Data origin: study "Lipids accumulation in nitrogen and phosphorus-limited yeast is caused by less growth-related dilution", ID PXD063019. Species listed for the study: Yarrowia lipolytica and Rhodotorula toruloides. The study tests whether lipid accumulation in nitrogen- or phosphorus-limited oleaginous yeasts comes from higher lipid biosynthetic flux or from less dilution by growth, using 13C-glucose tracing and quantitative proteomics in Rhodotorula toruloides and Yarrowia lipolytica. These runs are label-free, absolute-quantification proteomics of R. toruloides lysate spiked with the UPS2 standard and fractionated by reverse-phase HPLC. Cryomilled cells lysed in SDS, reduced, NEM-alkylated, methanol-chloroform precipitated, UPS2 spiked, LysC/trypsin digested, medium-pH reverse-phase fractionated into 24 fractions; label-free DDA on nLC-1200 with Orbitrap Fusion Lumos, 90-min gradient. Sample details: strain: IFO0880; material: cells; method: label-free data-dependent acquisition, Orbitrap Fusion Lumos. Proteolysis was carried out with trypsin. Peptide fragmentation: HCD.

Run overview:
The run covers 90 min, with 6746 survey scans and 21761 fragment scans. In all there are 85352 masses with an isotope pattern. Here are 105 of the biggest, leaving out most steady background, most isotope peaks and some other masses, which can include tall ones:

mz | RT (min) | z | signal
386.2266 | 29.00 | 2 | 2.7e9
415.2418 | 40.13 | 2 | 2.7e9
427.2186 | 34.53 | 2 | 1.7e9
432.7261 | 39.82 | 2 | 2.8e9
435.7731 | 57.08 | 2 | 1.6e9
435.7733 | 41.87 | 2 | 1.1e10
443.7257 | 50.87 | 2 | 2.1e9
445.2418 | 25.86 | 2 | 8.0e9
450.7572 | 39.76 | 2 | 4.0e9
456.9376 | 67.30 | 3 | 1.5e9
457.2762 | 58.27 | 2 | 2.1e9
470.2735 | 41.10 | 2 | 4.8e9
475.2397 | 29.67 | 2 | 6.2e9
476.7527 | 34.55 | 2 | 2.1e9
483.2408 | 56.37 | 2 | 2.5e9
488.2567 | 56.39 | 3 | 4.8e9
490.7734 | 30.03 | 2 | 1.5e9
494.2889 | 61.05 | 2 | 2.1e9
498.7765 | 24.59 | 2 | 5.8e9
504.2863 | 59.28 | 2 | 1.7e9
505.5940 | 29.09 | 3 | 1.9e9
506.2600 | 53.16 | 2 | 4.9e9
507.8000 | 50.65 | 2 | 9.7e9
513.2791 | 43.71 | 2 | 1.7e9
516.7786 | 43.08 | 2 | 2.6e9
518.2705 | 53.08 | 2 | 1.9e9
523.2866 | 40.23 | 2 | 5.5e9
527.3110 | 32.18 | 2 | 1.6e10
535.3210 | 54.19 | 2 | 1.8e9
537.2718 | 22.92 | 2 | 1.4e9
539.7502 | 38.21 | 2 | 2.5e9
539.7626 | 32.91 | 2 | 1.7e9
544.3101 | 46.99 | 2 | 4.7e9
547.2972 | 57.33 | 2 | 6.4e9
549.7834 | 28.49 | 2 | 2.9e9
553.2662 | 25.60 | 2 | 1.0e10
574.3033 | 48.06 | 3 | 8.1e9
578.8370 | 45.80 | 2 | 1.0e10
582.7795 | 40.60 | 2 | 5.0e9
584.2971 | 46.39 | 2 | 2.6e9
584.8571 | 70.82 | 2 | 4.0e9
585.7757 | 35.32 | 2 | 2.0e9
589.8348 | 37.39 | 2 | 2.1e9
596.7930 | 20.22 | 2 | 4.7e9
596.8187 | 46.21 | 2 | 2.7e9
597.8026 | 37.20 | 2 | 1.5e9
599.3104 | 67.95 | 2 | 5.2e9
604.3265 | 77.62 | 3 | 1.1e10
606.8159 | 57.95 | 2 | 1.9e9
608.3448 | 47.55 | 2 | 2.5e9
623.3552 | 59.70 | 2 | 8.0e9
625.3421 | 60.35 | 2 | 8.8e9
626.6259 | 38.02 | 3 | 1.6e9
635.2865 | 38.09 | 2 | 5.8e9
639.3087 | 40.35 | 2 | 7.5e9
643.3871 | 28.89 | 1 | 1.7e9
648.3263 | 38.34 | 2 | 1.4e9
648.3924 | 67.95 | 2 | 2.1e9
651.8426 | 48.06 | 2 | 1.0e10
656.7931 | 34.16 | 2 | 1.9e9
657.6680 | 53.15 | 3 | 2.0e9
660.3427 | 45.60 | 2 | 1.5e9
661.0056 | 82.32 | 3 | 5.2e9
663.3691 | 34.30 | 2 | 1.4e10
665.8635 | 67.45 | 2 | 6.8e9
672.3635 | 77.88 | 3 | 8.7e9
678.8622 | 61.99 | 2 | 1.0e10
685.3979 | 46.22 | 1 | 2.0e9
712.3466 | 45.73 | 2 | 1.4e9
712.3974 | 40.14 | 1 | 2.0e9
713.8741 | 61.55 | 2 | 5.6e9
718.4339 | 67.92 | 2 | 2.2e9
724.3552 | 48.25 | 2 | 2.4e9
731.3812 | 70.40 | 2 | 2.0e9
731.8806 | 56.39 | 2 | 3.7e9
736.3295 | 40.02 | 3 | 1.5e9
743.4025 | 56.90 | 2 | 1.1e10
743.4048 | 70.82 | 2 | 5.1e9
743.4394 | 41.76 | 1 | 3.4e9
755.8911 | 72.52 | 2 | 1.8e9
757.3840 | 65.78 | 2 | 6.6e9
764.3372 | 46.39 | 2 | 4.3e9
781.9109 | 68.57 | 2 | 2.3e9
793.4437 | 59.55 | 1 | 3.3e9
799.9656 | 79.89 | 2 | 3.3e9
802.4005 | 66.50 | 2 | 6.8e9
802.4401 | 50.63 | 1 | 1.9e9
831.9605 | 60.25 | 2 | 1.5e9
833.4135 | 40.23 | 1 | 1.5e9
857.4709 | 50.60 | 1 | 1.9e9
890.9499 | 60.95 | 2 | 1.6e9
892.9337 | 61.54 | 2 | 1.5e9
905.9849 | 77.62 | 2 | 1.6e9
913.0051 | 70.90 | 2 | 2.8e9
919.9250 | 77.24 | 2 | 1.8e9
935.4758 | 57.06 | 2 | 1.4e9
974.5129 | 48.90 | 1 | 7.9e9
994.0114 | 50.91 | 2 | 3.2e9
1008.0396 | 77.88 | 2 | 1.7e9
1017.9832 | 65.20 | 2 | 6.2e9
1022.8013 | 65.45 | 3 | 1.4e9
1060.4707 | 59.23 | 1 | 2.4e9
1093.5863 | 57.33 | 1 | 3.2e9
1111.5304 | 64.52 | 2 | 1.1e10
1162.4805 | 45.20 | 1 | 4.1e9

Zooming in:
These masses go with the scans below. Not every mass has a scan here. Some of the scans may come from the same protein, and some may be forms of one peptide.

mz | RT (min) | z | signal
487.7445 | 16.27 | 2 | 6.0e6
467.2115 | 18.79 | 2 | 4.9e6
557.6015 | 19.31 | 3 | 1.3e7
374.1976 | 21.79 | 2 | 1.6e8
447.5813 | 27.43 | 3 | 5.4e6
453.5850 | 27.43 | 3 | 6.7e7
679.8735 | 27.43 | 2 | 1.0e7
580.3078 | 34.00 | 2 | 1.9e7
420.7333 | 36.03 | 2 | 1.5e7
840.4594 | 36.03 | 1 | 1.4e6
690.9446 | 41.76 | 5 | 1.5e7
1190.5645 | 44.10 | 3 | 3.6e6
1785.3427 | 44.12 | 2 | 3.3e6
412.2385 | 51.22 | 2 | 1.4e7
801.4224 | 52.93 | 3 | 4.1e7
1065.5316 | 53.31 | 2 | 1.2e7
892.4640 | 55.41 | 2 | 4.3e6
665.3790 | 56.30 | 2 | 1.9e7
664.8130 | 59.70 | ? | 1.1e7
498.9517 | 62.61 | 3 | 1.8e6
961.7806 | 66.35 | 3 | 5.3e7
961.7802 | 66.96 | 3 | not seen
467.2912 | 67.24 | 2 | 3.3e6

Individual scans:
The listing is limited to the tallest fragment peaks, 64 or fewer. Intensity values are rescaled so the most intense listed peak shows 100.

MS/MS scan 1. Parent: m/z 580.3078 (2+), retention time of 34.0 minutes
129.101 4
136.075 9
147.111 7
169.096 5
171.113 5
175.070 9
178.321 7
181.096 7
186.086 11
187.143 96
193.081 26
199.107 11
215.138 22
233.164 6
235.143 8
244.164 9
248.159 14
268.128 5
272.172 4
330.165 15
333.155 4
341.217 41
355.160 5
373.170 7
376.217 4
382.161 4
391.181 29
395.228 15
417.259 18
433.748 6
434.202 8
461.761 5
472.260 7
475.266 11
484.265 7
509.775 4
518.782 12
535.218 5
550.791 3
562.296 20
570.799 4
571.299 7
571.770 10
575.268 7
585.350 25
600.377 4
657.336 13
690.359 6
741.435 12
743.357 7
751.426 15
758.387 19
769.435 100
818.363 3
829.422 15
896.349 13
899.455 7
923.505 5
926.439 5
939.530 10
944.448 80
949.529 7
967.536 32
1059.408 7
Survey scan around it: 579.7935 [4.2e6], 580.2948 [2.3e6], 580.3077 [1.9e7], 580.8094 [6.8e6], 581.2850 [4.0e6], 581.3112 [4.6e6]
Rank 1: IFRPAPSPTSS
Confidence: 99%
Other possibilities: none close
Fragment ions: y2-H2O = 175.070 | y2 = 193.081 | a2 = 233.164 | y4-H2O = 373.170 | b7-H2O++ = 376.217 | y4 = 391.181 | b3 = 417.259 | b8++ = 433.748 | b9-H2O++ = 475.266 | b9++ = 484.265 | b10-H2O++ = 518.782 | p-H2O++ = 571.299 | y6 = 575.268 | b5 = 585.350 | a7 = 741.435 | y8 = 743.357 | b7-H2O = 751.426 | b7 = 769.435 | y9 = 899.455 | b9-H2O = 949.529 | b9 = 967.536

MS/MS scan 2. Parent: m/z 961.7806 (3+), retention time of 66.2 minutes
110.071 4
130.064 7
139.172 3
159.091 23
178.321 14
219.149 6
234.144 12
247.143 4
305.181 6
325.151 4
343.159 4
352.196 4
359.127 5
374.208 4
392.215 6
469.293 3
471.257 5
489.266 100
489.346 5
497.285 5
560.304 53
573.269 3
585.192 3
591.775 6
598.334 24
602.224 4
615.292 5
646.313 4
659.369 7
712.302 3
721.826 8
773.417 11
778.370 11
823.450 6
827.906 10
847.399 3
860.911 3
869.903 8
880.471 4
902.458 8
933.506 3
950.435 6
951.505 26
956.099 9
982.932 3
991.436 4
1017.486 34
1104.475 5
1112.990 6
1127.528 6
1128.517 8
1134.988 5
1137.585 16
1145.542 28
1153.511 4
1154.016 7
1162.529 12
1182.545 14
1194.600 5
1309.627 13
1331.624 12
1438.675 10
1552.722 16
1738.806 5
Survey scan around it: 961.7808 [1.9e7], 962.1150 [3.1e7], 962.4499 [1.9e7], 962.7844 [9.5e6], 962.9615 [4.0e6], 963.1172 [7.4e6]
Rank 1: FVIHTPGAGAWGDENWQDENVAPSASK
Confidence: 99%
Other possibilities: none close
Fragment ions: H immonium = 110.071 | W immonium = 159.091 | a2 = 219.149 | y2 = 234.144 | b2 = 247.143 | y3 = 305.181 | int. ENV-H2O = 325.151 | int. ENV = 343.159 | int. IHT = 352.196 | y4-H2O = 374.208 | y4 = 392.215 | a4 = 469.293 | y5-H2O = 471.257 | y5 = 489.266 | b4 = 497.285 | y6 = 560.304 | y11++ = 573.269 | b5 = 598.334 | b13-H2O++ = 646.313 | y7 = 659.369 | y8 = 773.417 | b8 = 823.450 | b16-H2O++ = 860.911 | b16++ = 869.903 | b9 = 880.471 | y9 = 902.458 | b10-H2O = 933.506 | b10 = 951.505 | p-NH3+++ = 956.099 | b18-NH3++ = 982.932 | b18++ = 991.436 | y10 = 1017.486 | b20-NH3++ = 1104.475 | b20++ = 1112.990 | y11-H2O = 1127.528 | y11-NH3 = 1128.517 | y22-NH3++ = 1134.988 | b11 = 1137.585 | y11 = 1145.542 | b21-H2O++ = 1153.511 | b21-NH3++ = 1154.016 | b21++ = 1162.529 | b12 = 1194.600 | b13 = 1309.627 | y12 = 1331.624 | b14 = 1438.675 | b15 = 1552.722 | b16 = 1738.806

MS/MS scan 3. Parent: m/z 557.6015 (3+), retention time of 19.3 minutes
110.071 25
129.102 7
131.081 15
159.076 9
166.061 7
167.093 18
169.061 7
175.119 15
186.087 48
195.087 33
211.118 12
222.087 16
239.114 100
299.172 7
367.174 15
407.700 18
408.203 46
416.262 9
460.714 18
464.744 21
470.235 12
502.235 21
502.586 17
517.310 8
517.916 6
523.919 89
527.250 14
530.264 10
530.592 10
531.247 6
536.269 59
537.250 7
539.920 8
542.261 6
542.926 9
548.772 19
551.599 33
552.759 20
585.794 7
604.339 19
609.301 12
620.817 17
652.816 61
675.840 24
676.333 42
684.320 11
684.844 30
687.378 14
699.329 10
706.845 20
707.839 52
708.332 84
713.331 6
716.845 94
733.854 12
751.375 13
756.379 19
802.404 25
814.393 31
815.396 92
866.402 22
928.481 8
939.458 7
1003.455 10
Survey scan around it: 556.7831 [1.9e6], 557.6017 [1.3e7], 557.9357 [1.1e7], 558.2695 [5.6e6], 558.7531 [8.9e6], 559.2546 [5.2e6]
Rank 1: THQSLTHDM(ox)STGLAR
Confidence: 99%
Other possibilities: none close
Fragment ions: H immonium = 110.071 | int. TG-CO = 131.081 | int. TG = 159.076 | y1 = 175.119 | a2 = 211.118 | b2 = 239.114 | b3 = 367.174 | y4 = 416.262 | b8++ = 460.714 | y9-CH4SO++ = 470.235 | y9++ = 502.235 | y5 = 517.310 | y14+++ = 523.919 | p-CH4SO+++ = 536.269 | p-H2O+++ = 551.599 | y10++ = 552.759 | y6 = 604.339 | y11++ = 609.301 | y12-CH4SO++ = 620.817 | y12++ = 652.816 | y13-CH4SO++ = 684.844 | y7-CH4SO = 687.378 | y13-H2O++ = 707.839 | y13-NH3++ = 708.332 | b13++ = 713.331 | y13++ = 716.845 | y7 = 751.375 | y8-CH4SO = 802.404 | y8 = 866.402 | y9-CH4SO = 939.458 | y9 = 1003.455

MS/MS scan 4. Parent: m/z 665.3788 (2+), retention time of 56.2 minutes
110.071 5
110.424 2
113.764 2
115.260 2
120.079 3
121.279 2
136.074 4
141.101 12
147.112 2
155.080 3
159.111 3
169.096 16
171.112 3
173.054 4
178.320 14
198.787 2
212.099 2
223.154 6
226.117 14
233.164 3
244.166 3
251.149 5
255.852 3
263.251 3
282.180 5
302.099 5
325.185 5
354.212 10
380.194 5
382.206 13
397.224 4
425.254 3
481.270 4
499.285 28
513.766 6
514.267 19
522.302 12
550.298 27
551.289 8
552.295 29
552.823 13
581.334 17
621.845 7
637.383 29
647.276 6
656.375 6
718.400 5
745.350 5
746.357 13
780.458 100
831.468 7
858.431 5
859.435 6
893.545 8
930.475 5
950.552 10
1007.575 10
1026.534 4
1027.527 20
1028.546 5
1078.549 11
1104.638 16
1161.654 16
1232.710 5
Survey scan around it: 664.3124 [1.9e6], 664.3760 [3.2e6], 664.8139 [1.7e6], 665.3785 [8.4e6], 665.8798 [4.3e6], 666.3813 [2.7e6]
Rank 1: PAGPGGLPAIPTGPK
Confidence: 99%
Other possibilities: none close
Fragment ions: a2 = 141.101 | y1 = 147.112 | int. GP = 155.080 | b2 = 169.096 | int. GL = 171.112 | b3 = 226.117 | y2 = 244.166 | int. LPA = 282.180 | int. PGGL = 325.185 | b5 = 380.194 | y5-H2O = 481.270 | y5 = 499.285 | a7 = 522.302 | b7 = 550.298 | y12++ = 552.823 | y13++ = 581.334 | p-H2O++ = 656.375 | b9 = 718.400 | y8 = 780.458 | b10 = 831.468 | y9 = 893.545 | y10 = 950.552 | y11 = 1007.575 | y12 = 1104.638 | y13 = 1161.654 | y14 = 1232.710

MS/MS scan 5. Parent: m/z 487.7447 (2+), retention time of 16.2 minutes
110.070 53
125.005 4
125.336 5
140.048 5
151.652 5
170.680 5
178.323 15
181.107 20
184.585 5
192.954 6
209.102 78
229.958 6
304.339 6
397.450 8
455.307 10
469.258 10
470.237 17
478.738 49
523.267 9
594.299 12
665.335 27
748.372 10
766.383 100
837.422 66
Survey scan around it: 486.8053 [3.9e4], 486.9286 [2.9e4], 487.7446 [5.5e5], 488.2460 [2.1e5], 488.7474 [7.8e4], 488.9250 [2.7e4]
Rank 1: HATAASFGGR
Confidence: 99%
Other possibilities: none close
Fragment ions: H immonium = 110.070 | a2 = 181.107 | b2 = 209.102 | p-H2O++ = 478.738 | y5 = 523.267 | y6 = 594.299 | y7 = 665.335 | y8-H2O = 748.372 | y8 = 766.383 | y9 = 837.422

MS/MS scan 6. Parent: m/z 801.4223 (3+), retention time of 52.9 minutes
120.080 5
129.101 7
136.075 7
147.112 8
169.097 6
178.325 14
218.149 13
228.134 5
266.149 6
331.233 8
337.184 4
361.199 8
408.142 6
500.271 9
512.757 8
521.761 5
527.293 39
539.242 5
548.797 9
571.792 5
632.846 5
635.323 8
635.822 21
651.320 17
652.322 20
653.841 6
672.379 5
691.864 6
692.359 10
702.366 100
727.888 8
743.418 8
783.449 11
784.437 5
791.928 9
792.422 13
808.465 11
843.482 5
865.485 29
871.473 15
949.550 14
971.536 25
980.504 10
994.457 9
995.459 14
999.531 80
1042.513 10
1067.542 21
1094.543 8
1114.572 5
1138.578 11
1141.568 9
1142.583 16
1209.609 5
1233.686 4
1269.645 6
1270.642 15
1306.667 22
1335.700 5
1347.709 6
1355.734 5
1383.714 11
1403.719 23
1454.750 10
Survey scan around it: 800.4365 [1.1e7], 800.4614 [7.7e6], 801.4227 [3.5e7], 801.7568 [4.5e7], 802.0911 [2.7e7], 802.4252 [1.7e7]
Rank 1: GFRPITAQQPPAASDGPAIPTGPR
Confidence: 99%
Other possibilities: none close
Fragment ions: F immonium = 120.080 | int. PA = 169.097 | int. PPA = 266.149 | int. PPAA = 337.184 | b3 = 361.199 | b9++ = 500.271 | y5 = 527.293 | int. PPAASD = 539.242 | b10++ = 548.797 | b12++ = 632.846 | y14++ = 653.841 | b6 = 672.379 | y15++ = 702.366 | b7 = 743.418 | y8 = 808.465 | a8 = 843.482 | y9 = 865.485 | b8 = 871.473 | a9 = 971.536 | y10 = 980.504 | b9 = 999.531 | y11 = 1067.542 | b23++ = 1114.572 | y12 = 1138.578 | y13 = 1209.609 | y14 = 1306.667 | b13 = 1335.700 | y15 = 1403.719

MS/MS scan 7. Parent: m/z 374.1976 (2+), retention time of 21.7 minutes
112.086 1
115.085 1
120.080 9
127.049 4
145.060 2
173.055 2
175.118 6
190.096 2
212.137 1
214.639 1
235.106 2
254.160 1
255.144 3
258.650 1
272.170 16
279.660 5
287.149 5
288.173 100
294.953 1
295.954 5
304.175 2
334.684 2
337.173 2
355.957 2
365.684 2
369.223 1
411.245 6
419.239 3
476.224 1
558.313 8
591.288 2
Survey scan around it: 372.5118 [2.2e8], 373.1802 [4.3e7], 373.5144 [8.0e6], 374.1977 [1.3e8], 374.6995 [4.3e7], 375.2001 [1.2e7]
Rank 1: HSPGPPR
Confidence: 35%
Other possibilities: none close
Fragment ions: R-NH3 immonium = 112.086 | y1 = 175.118 | y2-H2O = 254.160 | y2-NH3 = 255.144 | y2 = 272.170 | p-NH3++ = 365.684 | y3 = 369.223 | b5 = 476.224

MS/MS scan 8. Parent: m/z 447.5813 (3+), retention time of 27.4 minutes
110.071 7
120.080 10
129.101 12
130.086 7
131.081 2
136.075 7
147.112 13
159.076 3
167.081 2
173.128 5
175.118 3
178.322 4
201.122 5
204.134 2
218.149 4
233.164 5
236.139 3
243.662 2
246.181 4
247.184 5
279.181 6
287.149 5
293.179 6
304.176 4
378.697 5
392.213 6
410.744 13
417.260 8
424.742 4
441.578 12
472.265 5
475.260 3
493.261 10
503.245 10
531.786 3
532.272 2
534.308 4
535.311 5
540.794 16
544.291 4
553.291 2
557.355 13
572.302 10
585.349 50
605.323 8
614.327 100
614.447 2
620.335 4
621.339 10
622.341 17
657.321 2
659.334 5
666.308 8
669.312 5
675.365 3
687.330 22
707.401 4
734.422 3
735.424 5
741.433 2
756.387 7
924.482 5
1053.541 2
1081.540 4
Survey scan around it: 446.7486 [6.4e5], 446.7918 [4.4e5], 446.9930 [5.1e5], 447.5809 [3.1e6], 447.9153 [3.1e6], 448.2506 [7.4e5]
Against scan 1, the neutral mass is about 181.12 Da heavier. Recurring here: that scan's b3 and b5. Shifted by that mass: that scan's y6 to 756.387 (y8 here), y8 to 924.482 (y10 here).
Rank 1: IFRPAPS(-h2o)PTSSAK
Confidence: 80%
Other possibilities: IFRPAPSPT(-h2o)SSAK, 5%
Same sequence; the site is what is uncertain.
Fragment ions, assuming the first: F immonium = 120.080 | y1-H2O = 129.101 | y1-NH3 = 130.086 | int. SA-CO = 131.081 | y1 = 147.112 | int. SA = 159.076 | int. PS(-h2o) = 167.081 | y2-NH3 = 201.122 | y2 = 218.149 | a2 = 233.164 | y6-NH3++ = 287.149 | b5++ = 293.179 | int. FR = 304.176 | y8++ = 378.697 | y4 = 392.213 | b3 = 417.260 | b8++ = 424.742 | p-H2O+++ = 441.578 | int. FRPA = 472.265 | y5 = 493.261 | y11-H2O++ = 531.786 | y11++ = 540.794 | b11-H2O++ = 553.291 | a5 = 557.355 | y6-H2O = 572.302 | b5 = 585.349 | y12-H2O++ = 605.323 | y12++ = 614.327 | y7 = 659.334 | y8 = 756.387 | y10 = 924.482

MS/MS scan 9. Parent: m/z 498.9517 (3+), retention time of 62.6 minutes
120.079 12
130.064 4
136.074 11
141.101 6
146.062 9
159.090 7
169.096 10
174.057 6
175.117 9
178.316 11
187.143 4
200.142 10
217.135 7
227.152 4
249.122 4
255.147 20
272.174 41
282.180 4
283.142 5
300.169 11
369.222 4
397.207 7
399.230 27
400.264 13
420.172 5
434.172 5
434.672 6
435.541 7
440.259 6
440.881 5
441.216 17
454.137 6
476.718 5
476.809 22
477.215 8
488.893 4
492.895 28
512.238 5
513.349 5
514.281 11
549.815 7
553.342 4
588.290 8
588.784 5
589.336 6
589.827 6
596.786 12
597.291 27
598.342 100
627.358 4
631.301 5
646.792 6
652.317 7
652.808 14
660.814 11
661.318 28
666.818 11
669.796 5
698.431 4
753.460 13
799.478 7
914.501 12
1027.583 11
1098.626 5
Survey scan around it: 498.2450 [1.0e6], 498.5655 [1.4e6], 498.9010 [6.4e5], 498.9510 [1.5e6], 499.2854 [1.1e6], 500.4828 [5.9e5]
Rank 1: WLPALDTNALPRK
Confidence: 99%
Other possibilities: none close
Fragment ions: W immonium = 159.090 | a2 = 272.174 | int. LPA = 282.180 | b2 = 300.169 | a3 = 369.222 | int. PALD = 397.207 | y11+++ = 399.230 | y3 = 400.264 | y4 = 513.349 | y10++ = 549.815 | y11-H2O++ = 589.336 | y11-NH3++ = 589.827 | y11++ = 598.342 | y6 = 698.431 | y7 = 799.478 | y8 = 914.501 | y9 = 1027.583 | y10 = 1098.626

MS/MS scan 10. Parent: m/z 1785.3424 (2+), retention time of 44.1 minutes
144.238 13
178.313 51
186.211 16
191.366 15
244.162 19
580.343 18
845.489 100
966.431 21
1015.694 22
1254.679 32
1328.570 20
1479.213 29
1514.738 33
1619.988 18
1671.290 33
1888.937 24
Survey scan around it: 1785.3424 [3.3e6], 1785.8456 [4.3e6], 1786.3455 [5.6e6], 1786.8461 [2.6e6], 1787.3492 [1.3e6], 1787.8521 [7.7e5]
Rank 1: ASAPTDAPSPASSSTPAADPSTSSSSPSPQPPAPAPAPK
Confidence: 60%
Other possibilities: none close
Fragment ions: y2 = 244.162 | y6 = 580.343 | y9 = 845.489 | y13 = 1254.679 | b15 = 1328.570

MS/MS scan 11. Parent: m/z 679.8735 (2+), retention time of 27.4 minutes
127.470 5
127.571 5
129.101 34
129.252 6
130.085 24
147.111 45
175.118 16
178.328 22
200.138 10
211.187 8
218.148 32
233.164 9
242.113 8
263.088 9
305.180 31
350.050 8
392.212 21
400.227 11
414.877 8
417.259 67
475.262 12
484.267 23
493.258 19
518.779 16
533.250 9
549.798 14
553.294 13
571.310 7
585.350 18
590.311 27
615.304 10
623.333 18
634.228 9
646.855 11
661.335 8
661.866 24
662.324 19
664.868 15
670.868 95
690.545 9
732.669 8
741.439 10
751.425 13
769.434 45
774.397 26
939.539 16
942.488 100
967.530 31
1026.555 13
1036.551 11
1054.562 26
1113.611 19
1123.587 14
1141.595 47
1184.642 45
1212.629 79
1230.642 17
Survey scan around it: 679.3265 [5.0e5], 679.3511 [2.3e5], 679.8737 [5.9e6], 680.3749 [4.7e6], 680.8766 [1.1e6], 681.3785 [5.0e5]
Compared with scan 1, the neutral mass is about 199.13 Da heavier. Recurring here: that scan's b3, b5, b7, b9 and b9++. Moved by the same mass: that scan's y2 to 392.212 (y4 here), y4 to 590.311 (y6 here), y6 to 774.397 (y8 here), y8 to 942.488 (y10 here).
Rank 1: IFRPAPSPTSSAK
Confidence: 99%
Other possibilities: none close
Fragment ions: y1-H2O = 129.101 | y1-NH3 = 130.085 | y1 = 147.111 | y2-H2O = 200.138 | y2 = 218.148 | a2 = 233.164 | y3 = 305.180 | y4 = 392.212 | b3-NH3 = 400.227 | b3 = 417.259 | b9-H2O++ = 475.262 | b9++ = 484.267 | y5 = 493.258 | b10-H2O++ = 518.779 | y11++ = 549.798 | b11++ = 571.310 | b5 = 585.350 | y6 = 590.311 | y12++ = 623.333 | p-H2O++ = 670.868 | a7 = 741.439 | b7-H2O = 751.425 | b7 = 769.434 | y8 = 774.397 | a9 = 939.539 | y10 = 942.488 | b9 = 967.530 | b10-H2O = 1036.551 | b10 = 1054.562 | b11-H2O = 1123.587 | b11 = 1141.595 | a12 = 1184.642 | b12 = 1212.629

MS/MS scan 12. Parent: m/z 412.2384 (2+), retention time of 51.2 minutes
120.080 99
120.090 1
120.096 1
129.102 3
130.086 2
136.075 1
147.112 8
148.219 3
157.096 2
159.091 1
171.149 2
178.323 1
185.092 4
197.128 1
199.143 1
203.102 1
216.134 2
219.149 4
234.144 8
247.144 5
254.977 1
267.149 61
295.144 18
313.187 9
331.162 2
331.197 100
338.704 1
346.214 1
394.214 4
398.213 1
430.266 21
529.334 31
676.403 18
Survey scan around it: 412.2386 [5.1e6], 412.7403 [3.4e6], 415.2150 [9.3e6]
Rank 1: FFVVPSK
Confidence: 99%
Other possibilities: none close
Fragment ions: F immonium = 120.080 | y1-H2O = 129.102 | y1-NH3 = 130.086 | y1 = 147.112 | int. PS-CO = 157.096 | int. VV-CO = 171.149 | int. PS = 185.092 | int. VP = 197.128 | int. VV = 199.143 | y2-H2O = 216.134 | int. FV-CO = 219.149 | y2 = 234.144 | int. FV = 247.144 | a2 = 267.149 | b2 = 295.144 | y3-H2O = 313.187 | y3 = 331.197 | y6++ = 338.704 | int. FVV = 346.214 | b3 = 394.214 | y4 = 430.266 | y5 = 529.334 | y6 = 676.403

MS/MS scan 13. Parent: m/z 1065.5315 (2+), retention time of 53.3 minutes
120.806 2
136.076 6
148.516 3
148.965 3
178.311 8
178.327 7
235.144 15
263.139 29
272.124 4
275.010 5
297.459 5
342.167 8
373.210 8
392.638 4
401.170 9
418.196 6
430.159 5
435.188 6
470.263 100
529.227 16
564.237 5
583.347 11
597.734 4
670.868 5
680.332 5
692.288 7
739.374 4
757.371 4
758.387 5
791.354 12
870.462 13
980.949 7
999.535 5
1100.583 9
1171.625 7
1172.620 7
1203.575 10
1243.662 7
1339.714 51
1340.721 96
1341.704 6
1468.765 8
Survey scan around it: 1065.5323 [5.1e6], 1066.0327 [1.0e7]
Rank 1: VYVGDEQPAATDTTVLPPEK
Confidence: 90%
Other possibilities: none close
Fragment ions: Y immonium = 136.076 | a2 = 235.144 | b2 = 263.139 | int. VGD = 272.124 | y3 = 373.210 | int. VGDE = 401.170 | int. GDEQ = 430.159 | int. YVGD = 435.188 | y4 = 470.263 | y5 = 583.347 | b7 = 791.354 | y9 = 999.535 | y10 = 1100.583 | y11 = 1171.625 | y11 13C = 1172.620 | y13 = 1339.714

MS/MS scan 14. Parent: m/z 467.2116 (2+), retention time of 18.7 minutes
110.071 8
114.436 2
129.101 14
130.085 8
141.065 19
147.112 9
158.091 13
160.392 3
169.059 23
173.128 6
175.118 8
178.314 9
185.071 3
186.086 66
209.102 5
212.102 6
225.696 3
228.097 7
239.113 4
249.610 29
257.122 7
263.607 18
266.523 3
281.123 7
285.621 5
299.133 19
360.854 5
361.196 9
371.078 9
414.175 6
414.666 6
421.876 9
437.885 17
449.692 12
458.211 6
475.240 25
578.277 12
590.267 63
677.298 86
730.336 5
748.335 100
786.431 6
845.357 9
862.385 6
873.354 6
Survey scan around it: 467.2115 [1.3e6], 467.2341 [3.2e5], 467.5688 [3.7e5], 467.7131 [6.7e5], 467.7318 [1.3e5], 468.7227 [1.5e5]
Rank 1: ANASDNWR
Confidence: 99%
Other possibilities: none close
Fragment ions: a2 = 158.091 | b2-NH3 = 169.059 | y1 = 175.118 | b2 = 186.086 | b3-H2O = 239.113 | b3 = 257.122 | y2 = 361.196 | p-H2O++ = 458.211 | y3 = 475.240 | y4 = 590.267 | y5 = 677.298 | y6 = 748.335 | y7-NH3 = 845.357 | y7 = 862.385

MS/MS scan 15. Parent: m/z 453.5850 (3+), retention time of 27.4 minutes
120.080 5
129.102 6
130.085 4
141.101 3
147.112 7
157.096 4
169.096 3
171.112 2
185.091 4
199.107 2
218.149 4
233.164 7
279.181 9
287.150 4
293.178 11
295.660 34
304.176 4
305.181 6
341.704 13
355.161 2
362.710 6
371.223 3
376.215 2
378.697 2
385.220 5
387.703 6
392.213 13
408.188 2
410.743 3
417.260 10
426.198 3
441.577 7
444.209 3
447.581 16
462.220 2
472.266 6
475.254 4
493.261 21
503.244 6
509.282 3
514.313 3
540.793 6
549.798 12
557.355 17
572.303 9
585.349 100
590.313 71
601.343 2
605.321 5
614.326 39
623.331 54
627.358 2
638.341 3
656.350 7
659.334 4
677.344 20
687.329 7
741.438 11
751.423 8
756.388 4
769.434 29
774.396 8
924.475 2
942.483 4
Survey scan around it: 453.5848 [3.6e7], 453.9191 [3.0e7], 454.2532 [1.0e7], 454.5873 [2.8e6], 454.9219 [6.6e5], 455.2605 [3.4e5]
Same neutral mass as scan 11, in a different charge state and at about the same time. The peaks in common include that scan's y3, y4, y5, y6, y8, y10, y11++ and y12++.
Rank 1: IFRPAPSPTSSAK
Confidence: 99%
Other possibilities: none close
Fragment ions: F immonium = 120.080 | y1-H2O = 129.102 | y1-NH3 = 130.085 | int. PA-CO = 141.101 | y1 = 147.112 | int. PS-CO = 157.096 | int. PA = 169.096 | int. PT-CO = 171.112 | int. PS = 185.091 | int. PT = 199.107 | y2 = 218.149 | a2 = 233.164 | y6-NH3++ = 287.150 | b5++ = 293.178 | y6++ = 295.660 | int. FR = 304.176 | y3 = 305.181 | b6++ = 341.704 | b7-H2O++ = 376.215 | y8-H2O++ = 378.697 | b7++ = 385.220 | y8++ = 387.703 | y4 = 392.213 | b3 = 417.260 | int. PTSSA = 444.209 | p-H2O+++ = 447.581 | int. FRPA = 472.266 | y5-H2O = 475.254 | y5 = 493.261 | b4 = 514.313 | y11-H2O++ = 540.793 | y11++ = 549.798 | a5 = 557.355 | y6-H2O = 572.303 | b5 = 585.349 | y6 = 590.313 | y12-H2O++ = 614.326 | y12++ = 623.331 | y7-H2O = 659.334 | y7 = 677.344 | a7 = 741.438 | b7-H2O = 751.423 | y8-H2O = 756.388 | b7 = 769.434 | y8 = 774.396 | y10-H2O = 924.475 | y10 = 942.483

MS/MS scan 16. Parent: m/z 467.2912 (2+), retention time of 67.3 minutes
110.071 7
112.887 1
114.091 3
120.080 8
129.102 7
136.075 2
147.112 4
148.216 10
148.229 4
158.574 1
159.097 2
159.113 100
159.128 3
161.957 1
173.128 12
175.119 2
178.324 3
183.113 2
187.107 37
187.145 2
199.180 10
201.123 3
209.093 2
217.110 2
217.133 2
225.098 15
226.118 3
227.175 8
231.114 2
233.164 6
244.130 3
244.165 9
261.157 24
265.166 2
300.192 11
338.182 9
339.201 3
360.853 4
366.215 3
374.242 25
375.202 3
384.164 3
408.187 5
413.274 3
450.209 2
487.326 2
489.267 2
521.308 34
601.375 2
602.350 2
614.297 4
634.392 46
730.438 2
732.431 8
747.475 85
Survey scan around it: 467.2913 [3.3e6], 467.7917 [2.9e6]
Rank 1: SVILFLNK
Confidence: 99%
Other possibilities: none close
Fragment ions: F immonium = 120.080 | y1-H2O = 129.102 | y1 = 147.112 | a2 = 159.113 | b2 = 187.107 | int. IL-CO = 199.180 | int. IL = 227.175 | y2-NH3 = 244.130 | y2 = 261.157 | b3 = 300.192 | y3 = 374.242 | int. FLN = 375.202 | b4 = 413.274 | int. ILFL = 487.326 | y4 = 521.308 | y5 = 634.392 | y6 = 747.475

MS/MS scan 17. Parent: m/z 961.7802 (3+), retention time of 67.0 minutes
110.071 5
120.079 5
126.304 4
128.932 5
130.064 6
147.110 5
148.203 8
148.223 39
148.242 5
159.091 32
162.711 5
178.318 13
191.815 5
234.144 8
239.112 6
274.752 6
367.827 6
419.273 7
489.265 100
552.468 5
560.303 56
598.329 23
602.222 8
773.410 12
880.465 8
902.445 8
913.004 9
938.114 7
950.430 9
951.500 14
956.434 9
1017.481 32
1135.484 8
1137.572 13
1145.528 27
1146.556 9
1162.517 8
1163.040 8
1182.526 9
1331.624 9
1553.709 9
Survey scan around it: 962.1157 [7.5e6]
The same precursor as scan 2. The peaks in common include that scan's y2, y5, y6, y8, y9, y10, y11 and y12.
Rank 1: FVIHTPGAGAWGDENWQDENVAPSASK
Confidence: 99%
Other possibilities: none close
Fragment ions: H immonium = 110.071 | F immonium = 120.079 | y1 = 147.110 | W immonium = 159.091 | y2 = 234.144 | int. HT = 239.112 | y5 = 489.265 | y6 = 560.303 | b5 = 598.329 | y8 = 773.410 | b9 = 880.465 | y9 = 902.445 | b10 = 951.500 | y10 = 1017.481 | b11 = 1137.572 | y11 = 1145.528 | b21++ = 1162.517 | y12 = 1331.624

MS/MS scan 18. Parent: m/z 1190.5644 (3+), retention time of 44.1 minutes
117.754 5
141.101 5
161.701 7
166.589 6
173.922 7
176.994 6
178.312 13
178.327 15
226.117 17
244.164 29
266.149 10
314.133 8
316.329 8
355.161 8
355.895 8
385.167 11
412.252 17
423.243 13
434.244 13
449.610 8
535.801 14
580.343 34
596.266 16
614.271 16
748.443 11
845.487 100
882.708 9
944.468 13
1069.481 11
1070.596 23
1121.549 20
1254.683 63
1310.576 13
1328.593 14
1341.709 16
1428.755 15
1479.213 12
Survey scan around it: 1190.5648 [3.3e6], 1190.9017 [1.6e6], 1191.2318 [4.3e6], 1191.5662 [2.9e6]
Rank 1: ASAPTDAPSPASSSTPAADPSTSSSSPSPQPPAPAPAPK
Confidence: 90%
Other possibilities: none close
Fragment ions: int. PQ = 226.117 | y2 = 244.164 | int. PPA = 266.149 | int. PTD = 314.133 | int. PAAD = 355.161 | y4 = 412.252 | y9++ = 423.243 | y11++ = 535.801 | y6 = 580.343 | b7-H2O = 596.266 | b7 = 614.271 | y8 = 748.443 | y9 = 845.487 | y20++ = 944.468 | y11 = 1070.596 | y24++ = 1121.549 | y13 = 1254.683 | b15-H2O = 1310.576 | b15 = 1328.593 | y14 = 1341.709 | y15 = 1428.755

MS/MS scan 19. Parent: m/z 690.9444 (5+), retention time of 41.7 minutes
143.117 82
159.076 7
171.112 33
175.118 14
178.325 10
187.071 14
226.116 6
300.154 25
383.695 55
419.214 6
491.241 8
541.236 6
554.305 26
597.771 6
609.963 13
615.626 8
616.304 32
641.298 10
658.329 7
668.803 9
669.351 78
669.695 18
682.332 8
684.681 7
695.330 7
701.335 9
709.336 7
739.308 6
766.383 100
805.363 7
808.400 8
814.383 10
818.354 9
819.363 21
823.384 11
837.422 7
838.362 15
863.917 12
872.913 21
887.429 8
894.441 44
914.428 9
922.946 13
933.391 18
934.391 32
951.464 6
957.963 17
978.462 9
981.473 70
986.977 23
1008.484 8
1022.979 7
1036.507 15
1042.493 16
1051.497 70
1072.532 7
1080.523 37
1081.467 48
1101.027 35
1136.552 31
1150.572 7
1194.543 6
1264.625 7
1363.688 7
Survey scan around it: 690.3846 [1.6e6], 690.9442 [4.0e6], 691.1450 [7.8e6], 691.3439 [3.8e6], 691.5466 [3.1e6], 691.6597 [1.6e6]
Rank 1: AVEAEGQSHVPAERPEGAVTQAGVVSGAPDELHR
Confidence: 90%
Other possibilities: none close
Fragment ions: a2 = 143.117 | int. EG-CO = 159.076 | b2 = 171.112 | y1 = 175.118 | int. EG = 187.071 | int. GAP = 226.116 | b3 = 300.154 | y6++ = 383.695 | y7++ = 419.214 | y9++ = 491.241 | y4 = 554.305 | y6 = 766.383 | y7 = 837.422 | b17-H2O++ = 863.917 | b17++ = 872.913 | y8 = 894.441 | b19++ = 957.963 | y9 = 981.473 | y20-NH3++ = 986.977 | b10 = 1008.484 | b21++ = 1072.532 | b23++ = 1136.552

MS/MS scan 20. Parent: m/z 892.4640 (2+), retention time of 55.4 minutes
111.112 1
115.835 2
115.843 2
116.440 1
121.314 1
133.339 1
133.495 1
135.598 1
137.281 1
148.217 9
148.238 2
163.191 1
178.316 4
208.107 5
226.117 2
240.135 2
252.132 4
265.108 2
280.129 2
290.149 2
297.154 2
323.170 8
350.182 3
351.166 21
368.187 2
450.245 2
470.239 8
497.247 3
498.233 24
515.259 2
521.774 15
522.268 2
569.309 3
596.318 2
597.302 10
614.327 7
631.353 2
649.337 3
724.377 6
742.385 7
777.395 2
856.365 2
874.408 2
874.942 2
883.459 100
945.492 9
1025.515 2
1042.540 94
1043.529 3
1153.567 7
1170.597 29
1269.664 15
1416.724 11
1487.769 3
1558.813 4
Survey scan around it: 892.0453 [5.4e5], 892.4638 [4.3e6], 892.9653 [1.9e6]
Rank 1: QPAAFVQPPAQQAFAGR
Confidence: 99%
Other possibilities: none close
Fragment ions: b2-H2O = 208.107 | b2 = 226.117 | int. PAA = 240.135 | b3-NH3 = 280.129 | int. AAF = 290.149 | b3 = 297.154 | int. QPP = 323.170 | b4-H2O = 350.182 | b4-NH3 = 351.166 | b4 = 368.187 | y4 = 450.245 | b5-H2O = 497.247 | b5-NH3 = 498.233 | b5 = 515.259 | y10++ = 521.774 | int. PPAQQ = 522.268 | b6-H2O = 596.318 | b6-NH3 = 597.302 | b6 = 614.327 | y6 = 649.337 | b7-H2O = 724.377 | b7 = 742.385 | y7 = 777.395 | p-H2O++ = 883.459 | y9 = 945.492 | y10-NH3 = 1025.515 | y10 = 1042.540 | y11-NH3 = 1153.567 | y11 = 1170.597 | y12 = 1269.664 | y13 = 1416.724 | y14 = 1487.769 | y15 = 1558.813

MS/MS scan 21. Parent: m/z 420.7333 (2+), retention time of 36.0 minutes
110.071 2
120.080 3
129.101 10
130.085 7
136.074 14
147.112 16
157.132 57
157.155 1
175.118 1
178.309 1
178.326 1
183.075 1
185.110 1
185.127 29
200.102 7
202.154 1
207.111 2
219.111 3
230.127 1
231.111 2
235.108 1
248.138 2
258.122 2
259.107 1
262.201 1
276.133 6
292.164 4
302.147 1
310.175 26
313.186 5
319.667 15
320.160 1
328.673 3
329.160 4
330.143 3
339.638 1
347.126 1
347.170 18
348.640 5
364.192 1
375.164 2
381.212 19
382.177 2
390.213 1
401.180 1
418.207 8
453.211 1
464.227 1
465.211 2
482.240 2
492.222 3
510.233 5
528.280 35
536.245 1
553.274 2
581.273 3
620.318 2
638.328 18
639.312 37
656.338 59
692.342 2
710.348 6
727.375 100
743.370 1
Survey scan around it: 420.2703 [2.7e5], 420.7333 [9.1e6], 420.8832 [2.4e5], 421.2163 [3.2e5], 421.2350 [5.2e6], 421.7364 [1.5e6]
Rank 1: LAQFAYK
Confidence: 99%
Other possibilities: none close
Fragment ions: F immonium = 120.080 | y1-H2O = 129.101 | y1-NH3 = 130.085 | Y immonium = 136.074 | y1 = 147.112 | a2 = 157.132 | b2 = 185.127 | int. AQ = 200.102 | int. AY-CO = 207.111 | int. FA = 219.111 | int. AY = 235.108 | int. QF-CO = 248.138 | int. QF = 276.133 | y2-H2O = 292.164 | y2 = 310.175 | b3 = 313.186 | y5-NH3++ = 320.160 | y5++ = 328.673 | int. AQF = 347.170 | y6++ = 364.192 | y3 = 381.212 | int. FAY = 382.177 | int. AQFA = 418.207 | int. QFAY = 510.233 | y4 = 528.280 | y5-NH3 = 639.312 | y5 = 656.338 | y6-NH3 = 710.348 | y6 = 727.375

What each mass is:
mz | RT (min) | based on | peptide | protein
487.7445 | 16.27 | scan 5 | HATAASFGGR | BY PROTMAP: gi|472584191|gb|EMS21797.1| RNA-binding protein [Rhodosporidium toruloides NP11] (A0A0K3CL48)
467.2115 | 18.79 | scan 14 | ANASDNWR | BY PROTMAP: gi|472584191|gb|EMS21797.1| RNA-binding protein [Rhodosporidium toruloides NP11] (A0A0K3CL48)
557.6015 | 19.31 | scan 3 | THQSLTHDM(ox)STGLAR | Phospholipid-transporting ATPase (A0A2T0A784)
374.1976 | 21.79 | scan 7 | HSPGPPR (only a guess) | Uncharacterized protein (A0A0K3CDI3), if the peptide is right
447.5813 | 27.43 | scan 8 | IFRPAPS(-h2o)PTSSAK (site uncertain) | NADH dehydrogenase [ubiquinone] iron-sulfur protein 4, mitochondrial (A0A061B346)
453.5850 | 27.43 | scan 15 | IFRPAPSPTSSAK | NADH dehydrogenase [ubiquinone] iron-sulfur protein 4, mitochondrial (A0A061B346)
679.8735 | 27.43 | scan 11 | IFRPAPSPTSSAK | NADH dehydrogenase [ubiquinone] iron-sulfur protein 4, mitochondrial (A0A061B346)
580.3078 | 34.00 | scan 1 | IFRPAPSPTSS | NADH dehydrogenase [ubiquinone] iron-sulfur protein 4, mitochondrial (A0A061B346)
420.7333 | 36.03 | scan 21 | LAQFAYK | Uncharacterized protein (A0A0K3CDI3)
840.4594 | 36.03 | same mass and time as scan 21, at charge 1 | LAQFAYK | Uncharacterized protein (A0A0K3CDI3)
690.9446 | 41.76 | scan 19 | AVEAEGQSHVPAERPEGAVTQAGVVSGAPDELHR | NADH dehydrogenase [ubiquinone] iron-sulfur protein 4, mitochondrial (A0A061B346)
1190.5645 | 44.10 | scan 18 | ASAPTDAPSPASSSTPAADPSTSSSSPSPQPPAPAPAPK | BY PROTMAP: gi|472584191|gb|EMS21797.1| RNA-binding protein [Rhodosporidium toruloides NP11] (A0A0K3CL48)
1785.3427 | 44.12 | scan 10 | ASAPTDAPSPASSSTPAADPSTSSSSPSPQPPAPAPAPK (uncertain) | BY PROTMAP: gi|472584191|gb|EMS21797.1| RNA-binding protein [Rhodosporidium toruloides NP11] (A0A0K3CL48), if the peptide is right
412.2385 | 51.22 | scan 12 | FFVVPSK | Uncharacterized protein (A0A0K3CDI3)
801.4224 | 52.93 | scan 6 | GFRPITAQQPPAASDGPAIPTGPR | Uncharacterized protein (A0A0K3CDI3)
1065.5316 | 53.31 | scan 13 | VYVGDEQPAATDTTVLPPEK | Phospholipid-transporting ATPase (A0A2T0A784)
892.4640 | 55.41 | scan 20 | QPAAFVQPPAQQAFAGR | BY PROTMAP: gi|472584191|gb|EMS21797.1| RNA-binding protein [Rhodosporidium toruloides NP11] (A0A0K3CL48)
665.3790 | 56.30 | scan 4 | PAGPGGLPAIPTGPK | Uncharacterized protein (A0A0K3CDI3)
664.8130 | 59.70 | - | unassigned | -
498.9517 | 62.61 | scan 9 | WLPALDTNALPRK | Uncharacterized protein (A0A0K3CDI3)
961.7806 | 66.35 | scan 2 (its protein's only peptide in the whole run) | FVIHTPGAGAWGDENWQDENVAPSASK | Hydantoinase B/oxoprolinase domain-containing protein (A0A2T0A2F8) (rests on one peptide)
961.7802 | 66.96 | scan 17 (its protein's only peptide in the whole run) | FVIHTPGAGAWGDENWQDENVAPSASK | Hydantoinase B/oxoprolinase domain-containing protein (A0A2T0A2F8) (rests on one peptide)
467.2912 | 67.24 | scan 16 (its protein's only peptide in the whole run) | SVILFLNK | G-protein alpha subunit-domain containing protein (A0A2T0A616) (rests on one peptide)

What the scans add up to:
- Scans 1, 8, 11, 15 and 19: 3 peptides of NADH dehydrogenase [ubiquinone] iron-sulfur protein 4, mitochondrial (RHTO0S_09e01530g, A0A061B346). These scans cover residues 30-63 and 68-80 of its 169 residues.
- Scans 3 and 13: 2 peptides of Phospholipid-transporting ATPase (AAT19DRAFT_15426, A0A2T0A784). These scans cover residues 693-712 and 1510-1524 of its 1638 residues.
- Scans 4, 6, 9, 12 and 21: 5 peptides of Uncharacterized protein (FGENESH: predicted gene_5.58, A0A0K3CDI3). These scans cover residues 291-314, 331-345, 878-884, 1370-1382 and 1923-1929 of its 1955 residues. Scan 7 may belong here too.
- Scans 5, 14, 18 and 20: 4 peptides of BY PROTMAP: gi|472584191|gb|EMS21797.1| RNA-binding protein [Rhodosporidium toruloides NP11] (FGENESH: predicted gene_10.115, A0A0K3CL48). These scans cover residues 8-46, 55-62, 109-118 and 602-618 of its 939 residues. Scan 10 may belong here too.